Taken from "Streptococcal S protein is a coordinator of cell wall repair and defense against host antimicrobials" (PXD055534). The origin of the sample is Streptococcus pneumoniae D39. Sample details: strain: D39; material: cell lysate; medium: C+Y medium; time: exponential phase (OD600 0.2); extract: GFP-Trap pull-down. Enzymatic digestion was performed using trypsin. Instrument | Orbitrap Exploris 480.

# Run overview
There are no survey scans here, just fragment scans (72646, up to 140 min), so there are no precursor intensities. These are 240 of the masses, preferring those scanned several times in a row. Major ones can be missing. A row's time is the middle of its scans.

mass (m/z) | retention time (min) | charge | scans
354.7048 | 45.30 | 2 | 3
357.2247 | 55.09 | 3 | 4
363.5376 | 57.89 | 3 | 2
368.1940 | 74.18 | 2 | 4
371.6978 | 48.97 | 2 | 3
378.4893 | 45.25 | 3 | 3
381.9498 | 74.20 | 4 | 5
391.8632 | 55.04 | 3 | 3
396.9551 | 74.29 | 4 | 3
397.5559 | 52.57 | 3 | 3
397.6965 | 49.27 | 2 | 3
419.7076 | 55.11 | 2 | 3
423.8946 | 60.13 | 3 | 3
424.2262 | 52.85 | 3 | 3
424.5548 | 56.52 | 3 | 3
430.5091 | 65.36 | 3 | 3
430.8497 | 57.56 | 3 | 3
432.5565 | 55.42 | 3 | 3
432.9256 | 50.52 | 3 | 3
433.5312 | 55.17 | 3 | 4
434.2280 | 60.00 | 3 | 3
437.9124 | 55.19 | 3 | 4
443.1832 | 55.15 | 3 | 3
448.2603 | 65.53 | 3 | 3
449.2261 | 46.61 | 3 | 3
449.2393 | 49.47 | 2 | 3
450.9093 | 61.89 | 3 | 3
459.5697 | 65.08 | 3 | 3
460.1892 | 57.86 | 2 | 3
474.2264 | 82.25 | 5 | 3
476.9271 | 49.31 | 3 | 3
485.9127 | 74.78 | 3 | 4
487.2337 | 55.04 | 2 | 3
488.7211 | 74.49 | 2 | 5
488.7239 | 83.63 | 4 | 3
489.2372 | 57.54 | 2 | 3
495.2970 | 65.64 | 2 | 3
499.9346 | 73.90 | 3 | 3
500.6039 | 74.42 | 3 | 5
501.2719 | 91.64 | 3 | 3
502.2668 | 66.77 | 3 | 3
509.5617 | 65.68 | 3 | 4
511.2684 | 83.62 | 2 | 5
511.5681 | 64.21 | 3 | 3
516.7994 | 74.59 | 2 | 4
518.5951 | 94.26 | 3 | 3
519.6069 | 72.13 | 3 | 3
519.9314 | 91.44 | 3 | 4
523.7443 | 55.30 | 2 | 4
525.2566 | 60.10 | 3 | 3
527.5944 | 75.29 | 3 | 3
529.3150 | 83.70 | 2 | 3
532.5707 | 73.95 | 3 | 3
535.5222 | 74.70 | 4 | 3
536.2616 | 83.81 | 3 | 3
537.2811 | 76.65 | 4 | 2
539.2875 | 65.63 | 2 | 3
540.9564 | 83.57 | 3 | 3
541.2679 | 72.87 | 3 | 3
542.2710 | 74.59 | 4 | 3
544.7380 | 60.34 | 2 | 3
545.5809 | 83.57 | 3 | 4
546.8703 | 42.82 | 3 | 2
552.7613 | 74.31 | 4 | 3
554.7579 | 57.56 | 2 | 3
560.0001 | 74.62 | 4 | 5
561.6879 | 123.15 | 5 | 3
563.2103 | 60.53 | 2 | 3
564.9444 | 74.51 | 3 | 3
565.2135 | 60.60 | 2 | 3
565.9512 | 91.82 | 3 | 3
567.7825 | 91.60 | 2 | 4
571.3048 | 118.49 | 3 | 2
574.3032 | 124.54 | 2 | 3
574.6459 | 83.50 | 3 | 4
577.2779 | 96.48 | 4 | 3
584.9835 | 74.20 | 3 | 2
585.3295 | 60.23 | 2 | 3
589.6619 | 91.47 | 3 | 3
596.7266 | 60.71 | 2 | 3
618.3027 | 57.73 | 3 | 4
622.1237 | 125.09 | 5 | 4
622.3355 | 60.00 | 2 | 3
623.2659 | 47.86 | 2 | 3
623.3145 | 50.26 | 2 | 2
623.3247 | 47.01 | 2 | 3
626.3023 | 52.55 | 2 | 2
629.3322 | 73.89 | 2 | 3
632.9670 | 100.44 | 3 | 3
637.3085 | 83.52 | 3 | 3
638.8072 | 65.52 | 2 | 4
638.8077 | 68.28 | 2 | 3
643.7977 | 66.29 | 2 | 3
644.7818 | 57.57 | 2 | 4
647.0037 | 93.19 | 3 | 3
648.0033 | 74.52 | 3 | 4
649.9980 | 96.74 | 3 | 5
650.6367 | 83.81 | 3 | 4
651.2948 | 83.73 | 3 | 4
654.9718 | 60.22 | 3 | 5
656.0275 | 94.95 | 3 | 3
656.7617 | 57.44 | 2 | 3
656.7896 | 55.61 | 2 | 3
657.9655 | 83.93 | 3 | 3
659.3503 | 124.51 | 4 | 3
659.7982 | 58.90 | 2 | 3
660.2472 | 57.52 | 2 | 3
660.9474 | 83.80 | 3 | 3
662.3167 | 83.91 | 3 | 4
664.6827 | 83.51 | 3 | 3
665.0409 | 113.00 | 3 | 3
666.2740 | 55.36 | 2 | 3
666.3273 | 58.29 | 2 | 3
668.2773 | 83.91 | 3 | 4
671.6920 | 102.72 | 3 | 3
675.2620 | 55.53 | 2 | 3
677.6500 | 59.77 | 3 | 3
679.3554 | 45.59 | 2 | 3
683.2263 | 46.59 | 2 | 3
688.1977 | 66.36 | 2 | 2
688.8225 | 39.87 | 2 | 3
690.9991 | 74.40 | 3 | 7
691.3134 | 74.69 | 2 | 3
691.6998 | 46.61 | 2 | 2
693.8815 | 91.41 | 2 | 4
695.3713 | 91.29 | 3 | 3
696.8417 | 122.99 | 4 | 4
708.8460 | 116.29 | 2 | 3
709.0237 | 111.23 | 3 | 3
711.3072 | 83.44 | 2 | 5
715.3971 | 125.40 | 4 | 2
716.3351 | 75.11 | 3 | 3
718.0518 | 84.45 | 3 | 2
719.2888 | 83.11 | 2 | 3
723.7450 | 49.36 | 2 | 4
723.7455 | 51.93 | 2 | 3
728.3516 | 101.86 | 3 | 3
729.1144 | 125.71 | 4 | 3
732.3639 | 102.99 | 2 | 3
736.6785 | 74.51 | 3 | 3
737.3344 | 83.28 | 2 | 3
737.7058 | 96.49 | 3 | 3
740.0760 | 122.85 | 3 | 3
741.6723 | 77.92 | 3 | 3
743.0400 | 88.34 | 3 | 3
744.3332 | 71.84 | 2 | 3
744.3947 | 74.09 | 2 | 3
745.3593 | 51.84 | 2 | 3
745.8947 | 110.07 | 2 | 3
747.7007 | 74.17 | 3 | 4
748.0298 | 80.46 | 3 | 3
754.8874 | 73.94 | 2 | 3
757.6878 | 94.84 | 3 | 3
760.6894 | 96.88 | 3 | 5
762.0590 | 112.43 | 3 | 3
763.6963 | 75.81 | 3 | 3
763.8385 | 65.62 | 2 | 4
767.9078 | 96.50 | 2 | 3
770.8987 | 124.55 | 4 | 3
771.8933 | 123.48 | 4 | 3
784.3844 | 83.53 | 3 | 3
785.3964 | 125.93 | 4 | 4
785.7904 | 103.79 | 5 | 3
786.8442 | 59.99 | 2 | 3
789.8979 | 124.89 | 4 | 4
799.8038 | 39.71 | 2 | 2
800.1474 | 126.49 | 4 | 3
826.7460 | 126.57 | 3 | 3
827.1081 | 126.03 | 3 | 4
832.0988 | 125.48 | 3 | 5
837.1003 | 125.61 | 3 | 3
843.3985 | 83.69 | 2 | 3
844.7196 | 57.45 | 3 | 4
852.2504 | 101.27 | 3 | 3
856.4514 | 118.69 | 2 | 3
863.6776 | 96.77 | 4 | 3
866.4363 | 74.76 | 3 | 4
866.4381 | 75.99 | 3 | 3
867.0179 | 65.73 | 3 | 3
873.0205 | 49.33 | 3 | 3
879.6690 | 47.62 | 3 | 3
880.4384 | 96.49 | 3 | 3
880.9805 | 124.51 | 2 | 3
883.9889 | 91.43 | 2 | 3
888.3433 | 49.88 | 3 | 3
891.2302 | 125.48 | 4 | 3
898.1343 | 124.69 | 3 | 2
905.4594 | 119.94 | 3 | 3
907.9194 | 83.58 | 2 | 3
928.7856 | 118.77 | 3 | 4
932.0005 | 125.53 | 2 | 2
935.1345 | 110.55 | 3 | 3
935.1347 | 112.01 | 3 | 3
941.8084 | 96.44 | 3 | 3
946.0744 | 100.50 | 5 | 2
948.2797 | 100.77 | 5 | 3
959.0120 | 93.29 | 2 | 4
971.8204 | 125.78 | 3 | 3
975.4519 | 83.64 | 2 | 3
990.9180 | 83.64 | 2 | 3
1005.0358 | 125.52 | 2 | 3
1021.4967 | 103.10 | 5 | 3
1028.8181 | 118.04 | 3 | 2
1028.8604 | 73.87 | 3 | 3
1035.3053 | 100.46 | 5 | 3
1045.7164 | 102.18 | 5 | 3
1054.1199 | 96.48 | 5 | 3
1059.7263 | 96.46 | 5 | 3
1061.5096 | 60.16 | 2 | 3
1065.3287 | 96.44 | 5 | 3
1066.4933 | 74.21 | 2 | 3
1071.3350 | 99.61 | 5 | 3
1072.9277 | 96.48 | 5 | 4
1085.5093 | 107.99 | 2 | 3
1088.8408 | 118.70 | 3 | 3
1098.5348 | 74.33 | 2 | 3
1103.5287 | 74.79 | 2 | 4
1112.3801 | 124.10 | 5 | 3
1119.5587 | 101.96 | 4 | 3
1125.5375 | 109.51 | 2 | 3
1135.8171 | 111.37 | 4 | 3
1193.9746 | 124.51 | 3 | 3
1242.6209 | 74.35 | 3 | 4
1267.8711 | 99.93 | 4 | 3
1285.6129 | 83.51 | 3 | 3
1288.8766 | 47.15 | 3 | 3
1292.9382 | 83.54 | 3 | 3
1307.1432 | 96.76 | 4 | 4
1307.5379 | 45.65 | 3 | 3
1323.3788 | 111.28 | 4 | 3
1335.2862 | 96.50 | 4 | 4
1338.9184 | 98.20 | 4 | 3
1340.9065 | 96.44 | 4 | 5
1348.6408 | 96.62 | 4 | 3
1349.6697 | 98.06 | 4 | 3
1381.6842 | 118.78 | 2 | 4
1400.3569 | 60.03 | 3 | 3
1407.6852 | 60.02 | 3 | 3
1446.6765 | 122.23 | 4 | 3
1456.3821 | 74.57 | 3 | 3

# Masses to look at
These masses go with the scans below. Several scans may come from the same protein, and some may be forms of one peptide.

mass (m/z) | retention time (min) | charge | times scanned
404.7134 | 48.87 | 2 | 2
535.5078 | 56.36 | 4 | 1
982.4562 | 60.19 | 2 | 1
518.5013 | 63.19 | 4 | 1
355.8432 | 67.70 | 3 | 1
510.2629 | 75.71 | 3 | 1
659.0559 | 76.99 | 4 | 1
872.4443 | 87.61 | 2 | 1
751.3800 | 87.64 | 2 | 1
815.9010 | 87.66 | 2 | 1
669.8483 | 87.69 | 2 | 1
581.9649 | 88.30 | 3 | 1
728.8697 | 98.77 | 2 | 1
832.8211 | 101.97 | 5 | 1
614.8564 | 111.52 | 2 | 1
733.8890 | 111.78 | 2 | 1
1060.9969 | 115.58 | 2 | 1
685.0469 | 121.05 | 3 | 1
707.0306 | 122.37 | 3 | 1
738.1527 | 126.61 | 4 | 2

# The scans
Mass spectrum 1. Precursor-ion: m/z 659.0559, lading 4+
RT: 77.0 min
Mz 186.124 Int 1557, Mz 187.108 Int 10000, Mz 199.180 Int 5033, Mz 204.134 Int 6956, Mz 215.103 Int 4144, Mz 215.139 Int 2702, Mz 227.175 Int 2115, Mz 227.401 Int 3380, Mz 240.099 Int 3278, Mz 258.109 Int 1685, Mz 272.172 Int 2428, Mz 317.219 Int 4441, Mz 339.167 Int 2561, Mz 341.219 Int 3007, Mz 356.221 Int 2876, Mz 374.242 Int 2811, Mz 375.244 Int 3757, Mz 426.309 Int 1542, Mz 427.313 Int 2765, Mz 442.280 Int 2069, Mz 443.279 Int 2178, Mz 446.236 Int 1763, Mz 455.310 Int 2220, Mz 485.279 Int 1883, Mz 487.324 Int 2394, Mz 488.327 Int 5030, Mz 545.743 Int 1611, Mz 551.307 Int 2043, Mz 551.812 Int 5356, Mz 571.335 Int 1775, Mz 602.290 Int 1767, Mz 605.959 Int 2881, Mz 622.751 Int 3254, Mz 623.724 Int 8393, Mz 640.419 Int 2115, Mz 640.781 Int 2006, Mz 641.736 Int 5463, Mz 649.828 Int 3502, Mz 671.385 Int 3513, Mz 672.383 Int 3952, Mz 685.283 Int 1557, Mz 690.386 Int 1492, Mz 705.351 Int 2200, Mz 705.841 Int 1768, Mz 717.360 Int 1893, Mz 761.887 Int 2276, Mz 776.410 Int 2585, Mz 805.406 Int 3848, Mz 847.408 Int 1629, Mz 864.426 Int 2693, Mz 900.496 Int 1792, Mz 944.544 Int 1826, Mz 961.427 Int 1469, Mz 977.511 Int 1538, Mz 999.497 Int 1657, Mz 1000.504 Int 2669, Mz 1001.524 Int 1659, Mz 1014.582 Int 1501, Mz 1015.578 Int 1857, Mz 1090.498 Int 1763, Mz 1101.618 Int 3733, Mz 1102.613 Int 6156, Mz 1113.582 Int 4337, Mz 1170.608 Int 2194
Assignments:
446.236,y4
717.360,y7
864.426,y8
977.511,y9
705.351,y13^2
761.887,y14^2
805.406,y15^2
258.109,b2
847.408,y8-NH3
240.099,b2-H2O
339.167,b3-H2O
Likeliest peptide: EQVM[Oxidation]GEGNYSLASHHIFGVDNANK (fairly high)
From: Sortase (srtA, A0A0H2ZM58)

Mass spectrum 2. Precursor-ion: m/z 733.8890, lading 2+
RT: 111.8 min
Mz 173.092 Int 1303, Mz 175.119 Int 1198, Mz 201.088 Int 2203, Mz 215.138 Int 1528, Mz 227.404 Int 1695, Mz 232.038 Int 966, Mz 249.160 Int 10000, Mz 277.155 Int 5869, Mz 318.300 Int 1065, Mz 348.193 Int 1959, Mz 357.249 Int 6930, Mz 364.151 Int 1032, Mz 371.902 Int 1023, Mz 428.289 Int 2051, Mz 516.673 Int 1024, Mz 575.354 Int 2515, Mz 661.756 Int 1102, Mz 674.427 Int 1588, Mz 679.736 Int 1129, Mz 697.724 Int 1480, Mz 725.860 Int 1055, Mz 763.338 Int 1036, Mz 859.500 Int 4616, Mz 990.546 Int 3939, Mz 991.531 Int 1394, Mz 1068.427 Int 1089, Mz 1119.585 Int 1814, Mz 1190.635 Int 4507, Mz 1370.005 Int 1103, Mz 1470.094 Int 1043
Assignments:
357.249,y3
428.289,y4
575.354,y5
674.427,y6
859.500,y8
990.546,y9
1119.585,y10
1190.635,y11
277.155,b2
348.193,b3
249.160,a2
173.092,internal-AE-CO
201.088,internal-AE
364.151,internal-YAE
Likeliest peptide: LYAEMGQVFAPLK (high)
From: RNA methylase family protein UPF0020, putative (SPD_0341, A0A0H2ZS09)

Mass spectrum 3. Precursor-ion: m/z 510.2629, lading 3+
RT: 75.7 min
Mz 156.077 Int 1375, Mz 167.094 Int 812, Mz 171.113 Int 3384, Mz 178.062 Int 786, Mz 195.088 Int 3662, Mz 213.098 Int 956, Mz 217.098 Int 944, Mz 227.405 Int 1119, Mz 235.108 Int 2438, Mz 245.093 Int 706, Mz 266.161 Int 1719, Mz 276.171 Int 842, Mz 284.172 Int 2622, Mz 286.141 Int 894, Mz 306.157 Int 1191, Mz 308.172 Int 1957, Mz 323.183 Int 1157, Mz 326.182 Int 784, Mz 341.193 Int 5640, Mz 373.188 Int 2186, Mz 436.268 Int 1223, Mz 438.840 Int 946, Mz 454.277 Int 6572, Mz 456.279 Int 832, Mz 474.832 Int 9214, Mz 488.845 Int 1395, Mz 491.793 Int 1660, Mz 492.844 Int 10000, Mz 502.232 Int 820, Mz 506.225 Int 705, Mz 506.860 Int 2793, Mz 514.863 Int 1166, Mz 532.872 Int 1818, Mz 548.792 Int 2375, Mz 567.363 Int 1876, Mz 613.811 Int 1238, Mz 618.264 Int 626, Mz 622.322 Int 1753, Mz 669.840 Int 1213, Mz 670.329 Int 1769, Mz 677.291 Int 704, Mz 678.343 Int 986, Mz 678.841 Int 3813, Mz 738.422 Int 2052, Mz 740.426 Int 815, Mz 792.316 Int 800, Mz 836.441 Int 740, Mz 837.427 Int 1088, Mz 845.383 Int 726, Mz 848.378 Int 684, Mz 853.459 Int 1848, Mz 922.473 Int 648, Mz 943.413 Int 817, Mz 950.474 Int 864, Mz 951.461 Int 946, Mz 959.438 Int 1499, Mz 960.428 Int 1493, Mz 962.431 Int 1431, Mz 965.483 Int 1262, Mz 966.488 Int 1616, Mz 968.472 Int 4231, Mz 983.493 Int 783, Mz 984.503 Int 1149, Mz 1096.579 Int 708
Assignments:
284.172,y2
341.193,y3
454.277,y4
567.363,y5
738.422,y7
853.459,y8
968.472,y9
1096.579,y10
548.792,y10^2
622.322,y11^2
171.113,b2
286.141,b3
848.378,b8
962.431,b9
266.161,y2-H2O
323.183,y3-H2O
436.268,y4-H2O
836.441,y8-NH3
950.474,y9-H2O
951.461,y9-NH3
613.811,y11-NH3^2
308.172,internal-LGH
506.225,internal-DFKD
Likeliest peptide: GIDFKDDGNILGHK (medium)

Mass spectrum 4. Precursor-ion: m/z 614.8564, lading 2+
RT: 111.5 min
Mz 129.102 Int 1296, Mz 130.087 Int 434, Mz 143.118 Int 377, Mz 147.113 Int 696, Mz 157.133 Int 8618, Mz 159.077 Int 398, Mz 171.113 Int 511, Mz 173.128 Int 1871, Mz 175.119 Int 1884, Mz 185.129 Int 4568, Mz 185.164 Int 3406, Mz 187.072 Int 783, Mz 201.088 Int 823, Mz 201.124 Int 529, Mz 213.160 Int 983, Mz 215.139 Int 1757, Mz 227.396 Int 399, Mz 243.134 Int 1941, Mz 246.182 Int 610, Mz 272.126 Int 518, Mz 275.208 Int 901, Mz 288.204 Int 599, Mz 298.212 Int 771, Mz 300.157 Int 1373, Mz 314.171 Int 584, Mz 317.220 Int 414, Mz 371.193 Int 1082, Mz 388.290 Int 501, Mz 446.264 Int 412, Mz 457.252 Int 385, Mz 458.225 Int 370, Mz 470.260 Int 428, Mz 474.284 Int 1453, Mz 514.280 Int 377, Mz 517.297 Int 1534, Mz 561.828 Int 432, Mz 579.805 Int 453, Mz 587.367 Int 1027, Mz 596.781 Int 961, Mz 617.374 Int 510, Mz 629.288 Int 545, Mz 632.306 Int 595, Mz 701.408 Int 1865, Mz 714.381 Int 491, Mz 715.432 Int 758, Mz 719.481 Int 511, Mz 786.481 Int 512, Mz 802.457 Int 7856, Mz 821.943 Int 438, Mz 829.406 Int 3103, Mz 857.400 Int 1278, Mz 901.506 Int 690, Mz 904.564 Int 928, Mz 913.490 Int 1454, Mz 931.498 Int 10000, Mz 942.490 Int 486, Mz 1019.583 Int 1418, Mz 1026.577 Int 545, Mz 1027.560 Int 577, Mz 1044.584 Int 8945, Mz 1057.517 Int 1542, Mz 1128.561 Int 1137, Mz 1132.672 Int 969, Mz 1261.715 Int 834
Assignments:
175.119,y1
288.204,y2
474.284,y3
587.367,y4
701.408,y5
802.457,y6
931.498,y7
1044.584,y8
185.129,b2
298.212,b3
457.252,y3-NH3
913.490,y7-H2O
1026.577,y8-H2O
1027.560,y8-NH3
514.280,y8-NH3^2
157.133,a2
215.139,internal-IE-CO
243.134,internal-IE
458.225,internal-IETN
Likeliest peptide: AIIETNLWLR (high)
From: RNA methylase family protein UPF0020, putative (SPD_0341, A0A0H2ZS09)

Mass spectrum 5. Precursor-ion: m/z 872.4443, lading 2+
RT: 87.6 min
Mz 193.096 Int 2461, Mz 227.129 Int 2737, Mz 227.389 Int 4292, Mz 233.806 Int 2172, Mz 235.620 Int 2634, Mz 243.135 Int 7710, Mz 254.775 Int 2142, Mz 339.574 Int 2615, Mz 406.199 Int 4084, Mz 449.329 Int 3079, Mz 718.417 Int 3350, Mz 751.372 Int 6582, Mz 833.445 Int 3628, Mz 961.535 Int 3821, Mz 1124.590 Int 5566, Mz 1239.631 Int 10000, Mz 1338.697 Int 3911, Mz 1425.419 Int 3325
Assignments:
718.417,y6
833.445,y7
961.535,y8
1124.590,y9
1239.631,y10
1338.697,y11
751.372,y12^2
243.135,b2
406.199,b3
Likeliest peptide: IEYVDYKDTELLSR (high)
From: Small ribosomal subunit protein bS18 (rpsR, Q04JL0)

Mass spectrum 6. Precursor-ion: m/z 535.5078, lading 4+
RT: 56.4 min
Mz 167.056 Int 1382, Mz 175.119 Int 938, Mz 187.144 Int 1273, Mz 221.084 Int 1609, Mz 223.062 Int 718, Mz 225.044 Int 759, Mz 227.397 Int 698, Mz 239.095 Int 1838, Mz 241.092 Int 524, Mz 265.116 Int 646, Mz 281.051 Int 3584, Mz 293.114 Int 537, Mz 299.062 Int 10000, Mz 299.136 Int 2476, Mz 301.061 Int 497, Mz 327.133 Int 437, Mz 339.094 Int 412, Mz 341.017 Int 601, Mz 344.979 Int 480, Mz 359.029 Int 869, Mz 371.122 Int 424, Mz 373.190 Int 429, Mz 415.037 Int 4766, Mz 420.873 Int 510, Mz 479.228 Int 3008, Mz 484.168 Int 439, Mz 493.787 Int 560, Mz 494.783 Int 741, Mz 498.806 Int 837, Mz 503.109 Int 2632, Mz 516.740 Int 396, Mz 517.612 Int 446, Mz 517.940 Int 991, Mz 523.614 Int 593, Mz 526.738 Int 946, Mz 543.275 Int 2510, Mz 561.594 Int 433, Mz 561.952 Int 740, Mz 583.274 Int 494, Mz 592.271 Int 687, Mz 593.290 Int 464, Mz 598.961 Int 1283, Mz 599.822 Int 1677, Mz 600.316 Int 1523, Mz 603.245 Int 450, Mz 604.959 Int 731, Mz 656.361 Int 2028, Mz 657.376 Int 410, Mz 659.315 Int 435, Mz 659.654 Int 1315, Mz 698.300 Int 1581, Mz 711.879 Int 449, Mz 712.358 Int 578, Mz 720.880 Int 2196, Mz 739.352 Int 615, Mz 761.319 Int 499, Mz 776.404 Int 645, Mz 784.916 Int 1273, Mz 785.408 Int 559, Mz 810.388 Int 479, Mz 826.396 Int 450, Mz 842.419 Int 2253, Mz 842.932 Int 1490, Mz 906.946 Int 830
Assignments:
175.119,y1
373.190,y6^2
479.228,y8^2
543.275,y9^2
599.822,y10^2
656.361,y11^2
720.880,y12^2
784.916,y13^2
523.614,y13^3
842.419,y14^2
561.952,y14^3
906.946,y15^2
604.959,y15^3
659.315,y16^3
327.133,b2
711.879,y12-H2O^2
712.358,y12-NH3^2
776.404,y13-NH3^2
583.274,b9-NH3^2
299.136,a2
Likeliest peptide: YYEDQELIKPDRNEGNR (high)
From: Transcriptional regulator, MerR family protein (SPD_0447, A0A0H2ZRB1)

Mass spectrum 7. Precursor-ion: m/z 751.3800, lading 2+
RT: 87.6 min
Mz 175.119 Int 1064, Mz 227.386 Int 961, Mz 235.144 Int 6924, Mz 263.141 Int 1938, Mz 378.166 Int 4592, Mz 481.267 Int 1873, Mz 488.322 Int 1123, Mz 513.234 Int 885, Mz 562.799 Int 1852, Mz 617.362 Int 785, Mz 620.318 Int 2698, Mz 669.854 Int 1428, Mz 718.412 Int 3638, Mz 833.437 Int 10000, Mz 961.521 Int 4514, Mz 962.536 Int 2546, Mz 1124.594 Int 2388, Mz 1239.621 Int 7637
Compared with scan 5, the neutral mass is about 242.13 Da lighter. Recurring here: that scan's y6, y7, y8, y9 and y10.
Assignments:
175.119,y1
488.322,y4
617.362,y5
718.412,y6
833.437,y7
961.521,y8
481.267,y8^2
1124.594,y9
562.799,y9^2
1239.621,y10
620.318,y10^2
669.854,y11^2
263.141,b2
378.166,b3
235.144,a2
Likeliest peptide: YVDYKDTELLSR (high)
From: Small ribosomal subunit protein bS18 (rpsR, Q04JL0)

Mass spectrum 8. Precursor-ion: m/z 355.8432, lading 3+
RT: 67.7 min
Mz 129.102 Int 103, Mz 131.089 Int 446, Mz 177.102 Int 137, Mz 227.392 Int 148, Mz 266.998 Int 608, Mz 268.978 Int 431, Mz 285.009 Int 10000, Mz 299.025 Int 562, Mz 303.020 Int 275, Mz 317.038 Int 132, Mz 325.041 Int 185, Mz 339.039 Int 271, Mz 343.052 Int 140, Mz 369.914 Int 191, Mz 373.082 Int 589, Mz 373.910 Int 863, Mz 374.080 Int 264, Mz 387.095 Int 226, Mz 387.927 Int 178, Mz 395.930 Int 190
Assignments: none
Likeliest peptide: not identified

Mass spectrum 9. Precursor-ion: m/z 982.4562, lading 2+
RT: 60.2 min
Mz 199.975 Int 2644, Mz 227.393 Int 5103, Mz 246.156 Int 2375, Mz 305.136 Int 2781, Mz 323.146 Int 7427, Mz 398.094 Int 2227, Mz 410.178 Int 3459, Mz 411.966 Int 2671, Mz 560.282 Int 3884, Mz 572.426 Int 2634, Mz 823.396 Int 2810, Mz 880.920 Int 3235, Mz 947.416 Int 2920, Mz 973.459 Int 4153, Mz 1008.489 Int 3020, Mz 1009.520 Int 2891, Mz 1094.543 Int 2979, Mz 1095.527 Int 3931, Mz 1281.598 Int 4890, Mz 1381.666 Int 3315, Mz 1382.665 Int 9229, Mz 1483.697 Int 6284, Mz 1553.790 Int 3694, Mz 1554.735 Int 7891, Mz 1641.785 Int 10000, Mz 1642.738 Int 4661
Assignments: none
Likeliest peptide: unassigned

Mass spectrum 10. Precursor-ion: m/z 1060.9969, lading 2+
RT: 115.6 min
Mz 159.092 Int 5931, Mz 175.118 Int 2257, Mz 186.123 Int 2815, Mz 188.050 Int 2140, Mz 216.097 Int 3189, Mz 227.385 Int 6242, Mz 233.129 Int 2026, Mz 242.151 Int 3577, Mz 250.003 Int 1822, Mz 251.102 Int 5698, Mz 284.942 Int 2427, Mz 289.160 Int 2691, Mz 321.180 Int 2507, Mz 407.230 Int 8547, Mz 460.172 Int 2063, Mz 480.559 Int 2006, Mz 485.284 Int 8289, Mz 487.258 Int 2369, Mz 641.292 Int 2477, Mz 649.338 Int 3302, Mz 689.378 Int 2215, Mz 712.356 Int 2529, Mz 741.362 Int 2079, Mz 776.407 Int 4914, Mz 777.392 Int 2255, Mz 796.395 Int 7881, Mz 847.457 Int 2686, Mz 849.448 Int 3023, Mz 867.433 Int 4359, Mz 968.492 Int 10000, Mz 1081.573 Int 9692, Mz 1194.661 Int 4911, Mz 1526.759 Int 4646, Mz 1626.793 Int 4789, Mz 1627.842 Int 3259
Assignments:
407.230,y3
649.338,y5
796.395,y6
867.433,y7
968.492,y8
1081.573,y9
1194.661,y10
1626.793,y14
251.102,a2
216.097,internal-SQ
Likeliest peptide: DYSQTSDEILTAFNQPYK picked at isotope +1 (fairly high)
From: Sortase (srtA, A0A0H2ZM58)

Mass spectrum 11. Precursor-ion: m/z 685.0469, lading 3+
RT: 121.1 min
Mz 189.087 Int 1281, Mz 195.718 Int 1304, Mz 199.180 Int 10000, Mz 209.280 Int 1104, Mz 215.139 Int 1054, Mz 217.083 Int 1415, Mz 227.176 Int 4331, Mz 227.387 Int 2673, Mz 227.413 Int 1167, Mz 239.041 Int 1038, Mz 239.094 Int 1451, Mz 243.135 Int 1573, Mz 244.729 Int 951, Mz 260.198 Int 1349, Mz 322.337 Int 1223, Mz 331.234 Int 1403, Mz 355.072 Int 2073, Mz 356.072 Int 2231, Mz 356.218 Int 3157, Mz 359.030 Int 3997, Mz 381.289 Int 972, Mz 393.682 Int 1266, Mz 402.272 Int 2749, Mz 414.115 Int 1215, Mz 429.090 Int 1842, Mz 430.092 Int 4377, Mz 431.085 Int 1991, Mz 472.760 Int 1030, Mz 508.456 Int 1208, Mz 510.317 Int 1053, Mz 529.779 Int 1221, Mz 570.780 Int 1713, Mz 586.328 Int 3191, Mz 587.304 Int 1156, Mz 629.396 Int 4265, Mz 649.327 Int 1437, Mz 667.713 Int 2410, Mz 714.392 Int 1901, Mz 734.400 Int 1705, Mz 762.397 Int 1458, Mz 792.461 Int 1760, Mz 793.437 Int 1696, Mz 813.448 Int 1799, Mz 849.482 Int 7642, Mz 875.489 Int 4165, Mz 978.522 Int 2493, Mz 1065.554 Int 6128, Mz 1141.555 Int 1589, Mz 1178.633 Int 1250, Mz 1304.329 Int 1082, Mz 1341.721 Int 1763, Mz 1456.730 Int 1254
Assignments:
260.198,y2
331.234,y3
402.272,y4
629.396,y6
792.461,y7
849.482,y8
978.522,y9
1065.554,y10
1178.633,y11
1341.721,y12
1456.730,y13
227.176,b2
356.218,b3
875.489,b7
199.180,a2
189.087,internal-SE-CO
215.139,internal-LE-CO
217.083,internal-SE
243.135,internal-LE
Likeliest peptide: LLEIKDYISEGYNIAAIK (high)
From: Transcriptional regulator, MerR family protein (SPD_0447, A0A0H2ZRB1)

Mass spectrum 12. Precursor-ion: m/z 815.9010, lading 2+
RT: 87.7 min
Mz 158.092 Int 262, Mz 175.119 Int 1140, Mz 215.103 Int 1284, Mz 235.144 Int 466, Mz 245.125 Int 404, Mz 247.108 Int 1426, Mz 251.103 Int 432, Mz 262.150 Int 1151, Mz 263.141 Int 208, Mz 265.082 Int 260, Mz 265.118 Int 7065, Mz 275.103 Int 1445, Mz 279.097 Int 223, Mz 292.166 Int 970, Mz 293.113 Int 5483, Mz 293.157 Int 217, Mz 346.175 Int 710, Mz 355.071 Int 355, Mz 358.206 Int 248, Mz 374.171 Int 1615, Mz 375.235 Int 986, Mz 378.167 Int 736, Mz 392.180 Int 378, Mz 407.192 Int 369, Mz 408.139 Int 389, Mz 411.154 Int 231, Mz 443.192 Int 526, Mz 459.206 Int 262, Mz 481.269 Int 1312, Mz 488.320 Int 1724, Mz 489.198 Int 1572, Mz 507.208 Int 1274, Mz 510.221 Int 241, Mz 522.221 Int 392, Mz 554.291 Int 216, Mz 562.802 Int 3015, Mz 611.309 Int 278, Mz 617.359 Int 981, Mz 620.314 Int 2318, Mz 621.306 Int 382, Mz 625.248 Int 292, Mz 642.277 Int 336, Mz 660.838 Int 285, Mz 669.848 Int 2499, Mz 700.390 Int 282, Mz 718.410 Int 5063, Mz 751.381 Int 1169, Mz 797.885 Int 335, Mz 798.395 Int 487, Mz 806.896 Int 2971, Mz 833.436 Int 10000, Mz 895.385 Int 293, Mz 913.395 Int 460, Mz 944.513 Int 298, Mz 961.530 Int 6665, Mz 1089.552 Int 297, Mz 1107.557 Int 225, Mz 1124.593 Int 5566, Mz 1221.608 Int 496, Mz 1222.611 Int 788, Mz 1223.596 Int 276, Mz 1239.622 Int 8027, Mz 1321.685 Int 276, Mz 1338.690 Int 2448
Relative to scan 5, the neutral mass is about 113.09 Da lighter. The peaks in common include that scan's y6, y7, y8, y9, y10, y11 and y12^2. Shifted by that mass: that scan's b3 to 293.113 (b2 here).
Assignments:
175.119,y1
262.150,y2
375.235,y3
488.320,y4
617.359,y5
718.410,y6
833.436,y7
961.530,y8
481.269,y8^2
1124.593,y9
562.802,y9^2
1239.622,y10
620.314,y10^2
1338.690,y11
669.848,y11^2
751.381,y12^2
293.113,b2
392.180,b3
507.208,b4
913.395,b7
158.092,y1-NH3
245.125,y2-NH3
358.206,y3-NH3
944.513,y8-NH3
554.291,y9-NH3^2
1221.608,y10-H2O
611.309,y10-H2O^2
660.838,y11-H2O^2
275.103,b2-H2O
374.171,b3-H2O
489.198,b4-H2O
895.385,b7-H2O
265.118,a2
806.896,precursor-H2O^2
215.103,internal-VD
235.144,internal-YV-CO
251.103,internal-DY-CO
263.141,internal-YV
279.097,internal-DY
292.166,internal-YK
378.167,internal-YVD
407.192,internal-DYK
459.206,internal-DTEL
522.221,internal-DYKD
Likeliest peptide: EYVDYKDTELLSR (high)
From: Small ribosomal subunit protein bS18 (rpsR, Q04JL0)

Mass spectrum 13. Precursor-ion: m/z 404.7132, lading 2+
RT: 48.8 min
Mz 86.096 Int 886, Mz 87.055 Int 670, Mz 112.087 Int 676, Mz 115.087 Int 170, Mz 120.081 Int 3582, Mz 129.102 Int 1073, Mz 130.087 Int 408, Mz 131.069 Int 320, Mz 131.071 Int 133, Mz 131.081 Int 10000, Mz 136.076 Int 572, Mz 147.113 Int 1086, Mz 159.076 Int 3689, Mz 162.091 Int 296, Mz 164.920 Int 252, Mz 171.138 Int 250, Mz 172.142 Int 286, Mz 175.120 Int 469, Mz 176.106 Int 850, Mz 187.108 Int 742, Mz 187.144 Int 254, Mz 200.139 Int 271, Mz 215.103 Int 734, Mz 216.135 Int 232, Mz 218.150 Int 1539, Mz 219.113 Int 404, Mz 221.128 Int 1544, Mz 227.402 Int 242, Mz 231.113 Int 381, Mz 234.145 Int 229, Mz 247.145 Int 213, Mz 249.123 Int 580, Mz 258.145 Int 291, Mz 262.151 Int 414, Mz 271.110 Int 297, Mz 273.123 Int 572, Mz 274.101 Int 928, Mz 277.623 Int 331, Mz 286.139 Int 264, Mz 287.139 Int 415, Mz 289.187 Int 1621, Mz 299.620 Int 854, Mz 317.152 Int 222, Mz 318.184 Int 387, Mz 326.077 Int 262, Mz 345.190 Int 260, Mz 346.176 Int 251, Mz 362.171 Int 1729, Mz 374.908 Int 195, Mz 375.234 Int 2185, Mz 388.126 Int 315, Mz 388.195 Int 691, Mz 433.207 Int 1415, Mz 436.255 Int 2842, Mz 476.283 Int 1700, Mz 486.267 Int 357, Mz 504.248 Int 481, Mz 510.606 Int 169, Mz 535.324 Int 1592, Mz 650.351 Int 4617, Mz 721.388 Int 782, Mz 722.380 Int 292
Assignments:
147.113,y1
218.150,y2
289.187,y3
436.255,y4
535.324,y5
650.351,y6
721.388,y7
159.076,b2
274.101,b3
129.102,y1-H2O
130.087,y1-NH3
200.139,y2-H2O
131.081,a2
187.108,internal-DV-CO
215.103,internal-DV
219.113,internal-FA
247.145,internal-VF
286.139,internal-ADV
318.184,internal-VFA
362.171,internal-DVF
433.207,internal-ADVF
120.081,F immonium
Likeliest peptide: SADVFAAK (high)
From: Histidine--tRNA ligase (hisS, Q04I50)

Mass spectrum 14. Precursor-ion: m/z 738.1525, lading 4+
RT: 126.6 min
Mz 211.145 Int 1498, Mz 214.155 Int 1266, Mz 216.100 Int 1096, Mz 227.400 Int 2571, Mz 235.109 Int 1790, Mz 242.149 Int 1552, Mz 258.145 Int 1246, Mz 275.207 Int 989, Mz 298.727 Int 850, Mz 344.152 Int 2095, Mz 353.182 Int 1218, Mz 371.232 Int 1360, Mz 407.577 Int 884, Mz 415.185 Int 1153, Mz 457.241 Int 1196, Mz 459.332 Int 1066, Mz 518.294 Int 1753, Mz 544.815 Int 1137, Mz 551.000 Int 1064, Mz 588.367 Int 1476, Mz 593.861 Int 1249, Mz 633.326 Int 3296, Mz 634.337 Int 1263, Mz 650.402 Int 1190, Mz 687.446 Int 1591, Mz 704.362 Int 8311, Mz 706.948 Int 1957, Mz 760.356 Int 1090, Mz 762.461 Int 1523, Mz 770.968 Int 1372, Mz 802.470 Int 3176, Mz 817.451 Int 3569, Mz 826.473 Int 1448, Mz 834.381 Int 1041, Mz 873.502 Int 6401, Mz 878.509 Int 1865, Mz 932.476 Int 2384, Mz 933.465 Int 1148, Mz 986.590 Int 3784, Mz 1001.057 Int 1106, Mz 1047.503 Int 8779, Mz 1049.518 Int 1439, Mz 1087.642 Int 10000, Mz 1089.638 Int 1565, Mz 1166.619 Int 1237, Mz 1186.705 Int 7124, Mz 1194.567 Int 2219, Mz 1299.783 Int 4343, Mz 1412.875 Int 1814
Assignments:
275.207,y2
459.332,y4
588.367,y5
687.446,y6
802.470,y7
873.502,y8
986.590,y9
1087.642,y10
1186.705,y11
593.861,y11^2
1299.783,y12
650.402,y12^2
1412.875,y13
706.948,y13^2
770.968,y14^2
878.509,y16^2
258.145,b2
371.232,b3
518.294,b4
633.326,b5
704.362,b6
817.451,b7
932.476,b8
1047.503,b9
1194.567,b10
762.461,y14-NH3^2
826.473,y15-NH3^2
1001.057,y18-NH3^2
760.356,b13-H2O^2
214.155,internal-QL-CO
216.100,internal-SQ
235.109,internal-FS
242.149,internal-QL
415.185,internal-DALD
457.241,internal-SQQL
Likeliest peptide: KELFDALDDFSQQLLVTLADVEAIKK (high)
From: Replication initiation control protein YabA (yabA, Q04KY8)

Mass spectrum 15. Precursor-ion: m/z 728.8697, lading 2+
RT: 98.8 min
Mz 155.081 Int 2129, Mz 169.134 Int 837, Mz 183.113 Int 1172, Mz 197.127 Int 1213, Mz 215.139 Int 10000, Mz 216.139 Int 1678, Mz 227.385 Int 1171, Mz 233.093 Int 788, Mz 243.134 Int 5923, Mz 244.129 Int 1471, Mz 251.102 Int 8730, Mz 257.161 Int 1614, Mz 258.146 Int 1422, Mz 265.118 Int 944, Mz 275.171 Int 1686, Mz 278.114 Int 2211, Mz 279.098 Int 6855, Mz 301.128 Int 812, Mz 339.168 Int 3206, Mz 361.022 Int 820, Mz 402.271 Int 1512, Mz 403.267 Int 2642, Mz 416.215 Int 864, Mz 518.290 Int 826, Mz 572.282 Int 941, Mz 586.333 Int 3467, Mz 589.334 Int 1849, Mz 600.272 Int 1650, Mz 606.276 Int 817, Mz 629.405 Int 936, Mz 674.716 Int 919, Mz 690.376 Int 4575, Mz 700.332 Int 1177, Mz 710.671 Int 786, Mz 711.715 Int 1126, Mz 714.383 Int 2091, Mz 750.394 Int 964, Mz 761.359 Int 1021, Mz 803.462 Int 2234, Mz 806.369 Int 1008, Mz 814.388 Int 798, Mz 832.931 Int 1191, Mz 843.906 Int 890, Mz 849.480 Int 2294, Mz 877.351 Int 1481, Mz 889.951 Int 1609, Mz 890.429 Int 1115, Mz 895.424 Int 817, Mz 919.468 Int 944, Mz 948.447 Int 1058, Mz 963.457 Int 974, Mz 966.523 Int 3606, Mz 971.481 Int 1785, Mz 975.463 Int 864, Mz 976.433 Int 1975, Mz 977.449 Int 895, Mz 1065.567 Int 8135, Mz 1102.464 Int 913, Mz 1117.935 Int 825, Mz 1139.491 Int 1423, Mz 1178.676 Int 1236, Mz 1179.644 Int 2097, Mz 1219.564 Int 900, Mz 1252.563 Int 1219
Against scan 11, this peptide measures about 596.39 Da lighter. The peaks in common include that scan's y4, y6, y8 and y10. Shifted by that mass: scan 11's b7 to 279.098 (b2 here).
Assignments:
402.271,y4
629.405,y6
849.480,y8
1065.567,y10
279.098,b2
251.102,a2
Likeliest peptide: DYISEGYNIAAIK (fairly high)
From: Transcriptional regulator, MerR family protein (SPD_0447, A0A0H2ZRB1)

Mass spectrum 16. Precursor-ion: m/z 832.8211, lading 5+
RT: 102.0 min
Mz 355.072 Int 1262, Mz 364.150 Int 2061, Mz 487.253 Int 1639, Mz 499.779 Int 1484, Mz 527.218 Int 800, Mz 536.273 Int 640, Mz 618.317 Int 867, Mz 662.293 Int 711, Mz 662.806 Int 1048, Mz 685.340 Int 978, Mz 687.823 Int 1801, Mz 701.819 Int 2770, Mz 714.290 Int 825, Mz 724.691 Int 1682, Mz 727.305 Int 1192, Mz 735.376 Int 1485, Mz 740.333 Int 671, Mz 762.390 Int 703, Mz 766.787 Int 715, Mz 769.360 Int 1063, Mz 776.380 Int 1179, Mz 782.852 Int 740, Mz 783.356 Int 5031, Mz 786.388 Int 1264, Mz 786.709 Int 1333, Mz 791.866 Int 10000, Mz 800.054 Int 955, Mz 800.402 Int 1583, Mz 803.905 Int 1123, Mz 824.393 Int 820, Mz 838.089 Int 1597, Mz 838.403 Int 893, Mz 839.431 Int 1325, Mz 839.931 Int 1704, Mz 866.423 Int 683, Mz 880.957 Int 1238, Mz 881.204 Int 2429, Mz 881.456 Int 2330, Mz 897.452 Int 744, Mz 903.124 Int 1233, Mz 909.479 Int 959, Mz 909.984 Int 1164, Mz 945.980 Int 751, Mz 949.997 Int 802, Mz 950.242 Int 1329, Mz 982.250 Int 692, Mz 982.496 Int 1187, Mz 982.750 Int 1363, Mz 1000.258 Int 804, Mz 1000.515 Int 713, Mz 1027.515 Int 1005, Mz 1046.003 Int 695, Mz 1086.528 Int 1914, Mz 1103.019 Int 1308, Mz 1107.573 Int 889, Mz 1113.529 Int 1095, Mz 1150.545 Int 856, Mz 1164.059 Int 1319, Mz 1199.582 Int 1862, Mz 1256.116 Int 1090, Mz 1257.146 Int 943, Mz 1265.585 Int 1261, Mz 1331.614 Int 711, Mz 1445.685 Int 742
Assignments:
499.779,y9^2
735.376,y13^2
803.905,y14^2
536.273,y14^3
839.431,y15^2
945.980,y17^2
1027.515,y18^2
685.340,y18^3
1113.529,y20^2
1164.059,y21^2
776.380,y21^3
1199.582,y22^2
800.054,y22^3
1256.116,y23^2
903.124,y25^3
1107.573,y30^3
364.150,b3
527.218,b4
839.931,y15^2+i
Likeliest peptide: YAEYLAELDKEKPVLATGDYNVAHNEIDLANPASNRR (fairly high)
From: Exodeoxyribonuclease (exoA, P0A2X3)

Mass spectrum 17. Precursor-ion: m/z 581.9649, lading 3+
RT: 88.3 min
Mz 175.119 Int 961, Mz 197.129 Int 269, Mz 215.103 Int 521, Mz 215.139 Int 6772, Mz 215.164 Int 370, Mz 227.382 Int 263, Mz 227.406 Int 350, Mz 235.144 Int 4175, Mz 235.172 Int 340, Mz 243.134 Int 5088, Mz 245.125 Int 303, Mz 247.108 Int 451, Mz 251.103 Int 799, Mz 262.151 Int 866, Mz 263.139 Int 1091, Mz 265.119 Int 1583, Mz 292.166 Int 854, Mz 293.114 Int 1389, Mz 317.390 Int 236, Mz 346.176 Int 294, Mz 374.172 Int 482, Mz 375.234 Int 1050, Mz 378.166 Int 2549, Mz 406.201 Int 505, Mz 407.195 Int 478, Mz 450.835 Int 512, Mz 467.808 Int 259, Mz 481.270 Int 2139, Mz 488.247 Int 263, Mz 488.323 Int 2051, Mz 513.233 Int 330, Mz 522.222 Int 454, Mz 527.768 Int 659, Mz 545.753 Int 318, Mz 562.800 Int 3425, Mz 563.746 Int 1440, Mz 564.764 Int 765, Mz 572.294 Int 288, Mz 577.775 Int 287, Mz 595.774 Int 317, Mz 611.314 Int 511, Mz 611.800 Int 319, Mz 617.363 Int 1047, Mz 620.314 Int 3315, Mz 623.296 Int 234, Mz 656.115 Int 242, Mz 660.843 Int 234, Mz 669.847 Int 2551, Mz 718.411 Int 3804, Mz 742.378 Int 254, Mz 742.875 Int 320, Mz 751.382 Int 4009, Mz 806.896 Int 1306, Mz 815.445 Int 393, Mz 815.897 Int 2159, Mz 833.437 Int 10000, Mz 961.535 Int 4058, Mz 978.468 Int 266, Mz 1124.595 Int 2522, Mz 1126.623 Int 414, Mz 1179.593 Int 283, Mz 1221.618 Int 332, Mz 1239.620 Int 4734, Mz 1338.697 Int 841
Same neutral mass as scan 5, in a different charge state. Shared peaks include that scan's b3, y6, y7, y8, y9, y10, y11 and y12^2.
Assignments:
175.119,y1
262.151,y2
375.234,y3
488.323,y4
617.363,y5
718.411,y6
833.437,y7
961.535,y8
481.270,y8^2
1124.595,y9
562.800,y9^2
1239.620,y10
620.314,y10^2
1338.697,y11
669.847,y11^2
751.382,y12^2
815.897,y13^2
243.134,b2
406.201,b3
245.125,y2-NH3
1221.618,y10-H2O
611.314,y10-H2O^2
611.800,y10-NH3^2
660.843,y11-H2O^2
742.378,y12-H2O^2
742.875,y12-NH3^2
806.896,y13-H2O^2
215.139,a2
215.103,internal-VD
235.144,internal-YV-CO
263.139,internal-YV
265.119,internal-EY-CO
292.166,internal-YK
293.114,internal-EY
378.166,internal-YVD
407.195,internal-DYK
522.222,internal-DYKD
Likeliest peptide: IEYVDYKDTELLSR (high)
From: Small ribosomal subunit protein bS18 (rpsR, Q04JL0)

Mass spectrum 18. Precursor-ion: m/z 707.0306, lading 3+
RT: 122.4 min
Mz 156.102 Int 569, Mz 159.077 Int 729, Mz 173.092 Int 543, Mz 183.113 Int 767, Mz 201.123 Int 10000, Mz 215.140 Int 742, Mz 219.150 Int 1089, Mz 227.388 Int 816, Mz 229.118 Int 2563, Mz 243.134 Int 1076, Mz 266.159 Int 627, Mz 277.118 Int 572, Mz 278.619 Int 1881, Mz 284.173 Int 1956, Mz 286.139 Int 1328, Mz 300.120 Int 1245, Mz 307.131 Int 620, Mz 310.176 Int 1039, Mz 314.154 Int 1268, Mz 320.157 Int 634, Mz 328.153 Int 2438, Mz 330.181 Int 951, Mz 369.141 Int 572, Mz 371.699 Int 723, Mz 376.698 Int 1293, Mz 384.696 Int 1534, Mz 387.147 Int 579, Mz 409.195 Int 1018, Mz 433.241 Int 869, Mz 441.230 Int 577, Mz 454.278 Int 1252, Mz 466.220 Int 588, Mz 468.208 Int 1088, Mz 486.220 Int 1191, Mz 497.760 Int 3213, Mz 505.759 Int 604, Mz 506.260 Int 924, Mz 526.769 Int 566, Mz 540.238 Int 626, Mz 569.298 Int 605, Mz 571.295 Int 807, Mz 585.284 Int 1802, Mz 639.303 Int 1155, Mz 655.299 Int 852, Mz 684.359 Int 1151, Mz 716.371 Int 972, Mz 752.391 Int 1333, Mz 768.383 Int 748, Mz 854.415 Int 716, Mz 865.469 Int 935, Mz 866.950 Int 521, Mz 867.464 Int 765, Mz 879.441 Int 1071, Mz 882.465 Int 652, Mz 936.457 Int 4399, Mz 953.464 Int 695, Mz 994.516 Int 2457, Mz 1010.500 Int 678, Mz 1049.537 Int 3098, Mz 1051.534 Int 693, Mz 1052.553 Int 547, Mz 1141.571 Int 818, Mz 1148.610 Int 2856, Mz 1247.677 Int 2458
Assignments:
284.173,y2
454.278,y4
569.298,y5
716.371,y6
879.441,y7
936.457,y8
1049.537,y9
1148.610,y10
1247.677,y11
866.950,y16^2
229.118,b2
286.139,b3
266.159,y2-H2O
953.464,b10-H2O
201.123,a2
159.077,internal-GT
300.120,internal-PSD
433.241,internal-VLGY
486.220,internal-PSDSV
585.284,internal-PSDSVV
Likeliest peptide: DIGTPSDSVVVLGYFDGIHK (high)
From: Riboflavin biosynthesis protein (ribF, A0A0H2ZRN9)

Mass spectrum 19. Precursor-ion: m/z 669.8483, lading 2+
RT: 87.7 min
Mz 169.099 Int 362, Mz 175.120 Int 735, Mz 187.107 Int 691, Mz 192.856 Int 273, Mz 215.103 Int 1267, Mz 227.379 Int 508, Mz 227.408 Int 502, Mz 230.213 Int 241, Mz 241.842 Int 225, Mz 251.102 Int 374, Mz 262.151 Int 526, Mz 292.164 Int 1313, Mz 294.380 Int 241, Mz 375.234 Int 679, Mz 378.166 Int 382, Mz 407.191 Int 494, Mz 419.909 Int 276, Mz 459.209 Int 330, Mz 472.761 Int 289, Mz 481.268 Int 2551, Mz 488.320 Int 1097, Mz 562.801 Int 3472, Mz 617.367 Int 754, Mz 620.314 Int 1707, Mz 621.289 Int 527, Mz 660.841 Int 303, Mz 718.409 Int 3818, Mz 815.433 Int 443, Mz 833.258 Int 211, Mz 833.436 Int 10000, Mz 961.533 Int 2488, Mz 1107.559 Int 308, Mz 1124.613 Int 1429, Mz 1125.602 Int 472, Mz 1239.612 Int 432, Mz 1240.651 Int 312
Compared with scan 7, this peptide measures about 163.06 Da lighter. Recurring here: that scan's y5, y6, y7, y8, y8^2, y9^2, y10 and y10^2. Moved by the same mass: scan 7's b3 to 215.103 (b2 here).
Assignments:
175.120,y1
262.151,y2
375.234,y3
488.320,y4
617.367,y5
718.409,y6
833.436,y7
961.533,y8
481.268,y8^2
562.801,y9^2
1239.612,y10
620.314,y10^2
215.103,b2
378.166,b3
621.289,b5
815.433,y7-H2O
472.761,y8-NH3^2
1107.559,y9-NH3
187.107,a2
660.841,precursor-H2O^2
292.164,internal-YK
407.191,internal-DYK
459.209,internal-DTEL
Likeliest peptide: VDYKDTELLSR (high)
From: Small ribosomal subunit protein bS18 (rpsR, Q04JL0)

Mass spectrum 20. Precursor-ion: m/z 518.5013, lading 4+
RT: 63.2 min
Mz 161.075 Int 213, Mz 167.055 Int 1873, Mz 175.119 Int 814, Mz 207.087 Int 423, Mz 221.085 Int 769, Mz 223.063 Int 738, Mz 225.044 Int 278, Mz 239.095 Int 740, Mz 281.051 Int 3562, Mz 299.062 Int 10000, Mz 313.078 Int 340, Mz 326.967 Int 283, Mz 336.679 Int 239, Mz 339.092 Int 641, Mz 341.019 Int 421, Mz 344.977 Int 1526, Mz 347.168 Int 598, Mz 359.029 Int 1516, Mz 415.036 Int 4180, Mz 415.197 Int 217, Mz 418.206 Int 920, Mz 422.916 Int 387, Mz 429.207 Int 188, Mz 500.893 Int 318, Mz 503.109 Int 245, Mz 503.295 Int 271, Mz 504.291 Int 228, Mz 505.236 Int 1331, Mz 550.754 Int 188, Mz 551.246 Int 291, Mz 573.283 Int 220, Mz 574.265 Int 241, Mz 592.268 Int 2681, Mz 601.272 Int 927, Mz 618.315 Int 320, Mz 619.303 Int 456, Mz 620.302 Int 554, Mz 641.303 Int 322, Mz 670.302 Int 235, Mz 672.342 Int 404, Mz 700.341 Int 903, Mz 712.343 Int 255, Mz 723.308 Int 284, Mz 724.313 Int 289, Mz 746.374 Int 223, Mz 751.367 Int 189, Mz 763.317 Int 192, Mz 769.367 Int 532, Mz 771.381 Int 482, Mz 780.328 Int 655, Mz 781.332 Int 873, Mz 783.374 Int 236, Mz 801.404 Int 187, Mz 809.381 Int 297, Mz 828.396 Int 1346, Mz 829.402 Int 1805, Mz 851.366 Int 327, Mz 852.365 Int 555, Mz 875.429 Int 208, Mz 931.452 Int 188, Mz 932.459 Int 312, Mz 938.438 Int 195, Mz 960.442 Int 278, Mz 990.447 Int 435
Assignments:
503.295,y4
618.315,y5
746.374,y6
875.429,y7
990.447,y8
751.367,y13^2
641.303,b6
769.367,b7
429.207,y7-H2O^2
550.754,y9-H2O^2
551.246,y9-NH3^2
Likeliest peptide: VADHFAQIAQDEQDAERK (fairly high)
From: Peptide chain release factor 1 (prfA, Q04KR4)

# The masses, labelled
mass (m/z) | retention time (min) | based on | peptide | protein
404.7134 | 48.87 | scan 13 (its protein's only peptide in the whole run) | SADVFAAK | hisS (rests on one peptide)
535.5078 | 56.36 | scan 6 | YYEDQELIKPDRNEGNR | Transcriptional regulator, MerR family protein (A0A0H2ZRB1)
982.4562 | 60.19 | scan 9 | no label | -
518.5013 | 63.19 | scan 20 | VADHFAQIAQDEQDAERK | prfA
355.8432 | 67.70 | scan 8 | no label | -
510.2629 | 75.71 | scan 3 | GIDFKDDGNILGHK (uncertain) | -
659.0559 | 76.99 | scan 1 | EQVM[Oxidation]GEGNYSLASHHIFGVDNANK | srtA
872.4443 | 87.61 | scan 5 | IEYVDYKDTELLSR | rpsR
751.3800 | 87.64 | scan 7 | YVDYKDTELLSR | rpsR
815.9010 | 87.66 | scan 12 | EYVDYKDTELLSR | rpsR
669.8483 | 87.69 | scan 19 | VDYKDTELLSR | rpsR
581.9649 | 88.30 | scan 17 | IEYVDYKDTELLSR | rpsR
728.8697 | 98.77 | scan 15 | DYISEGYNIAAIK | Transcriptional regulator, MerR family protein (A0A0H2ZRB1)
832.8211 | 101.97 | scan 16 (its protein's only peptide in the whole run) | YAEYLAELDKEKPVLATGDYNVAHNEIDLANPASNRR | exoA (rests on one peptide)
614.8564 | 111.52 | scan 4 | AIIETNLWLR | RNA methylase family protein UPF0020, putative (A0A0H2ZS09)
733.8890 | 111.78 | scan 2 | LYAEMGQVFAPLK | RNA methylase family protein UPF0020, putative (A0A0H2ZS09)
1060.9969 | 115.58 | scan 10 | DYSQTSDEILTAFNQPYK picked at isotope +1 | srtA
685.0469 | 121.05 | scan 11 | LLEIKDYISEGYNIAAIK | Transcriptional regulator, MerR family protein (A0A0H2ZRB1)
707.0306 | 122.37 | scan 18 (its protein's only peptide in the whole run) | DIGTPSDSVVVLGYFDGIHK | ribF (rests on one peptide)
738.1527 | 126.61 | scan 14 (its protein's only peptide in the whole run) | KELFDALDDFSQQLLVTLADVEAIKK | yabA (rests on one peptide)

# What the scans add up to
- Scans 1 and 10: 2 peptides of Sortase (srtA, A0A0H2ZM58). These scans cover residues 128-151 and 227-244 of its 247 residues.
- Scans 2 and 4: 2 peptides of RNA methylase family protein UPF0020, putative (SPD_0341, A0A0H2ZS09). These scans cover residues 45-54 and 323-335 of its 385 residues.
- Scans 5, 7, 12, 17 and 19: 4 peptides of Small ribosomal subunit protein bS18 (rpsR, Q04JL0). These scans cover residues 23-36 of its 79 residues.
- Scans 6, 11 and 15: 3 peptides of Transcriptional regulator, MerR family protein (SPD_0447, A0A0H2ZRB1). These scans cover residues 31-47 and 58-75 of its 118 residues.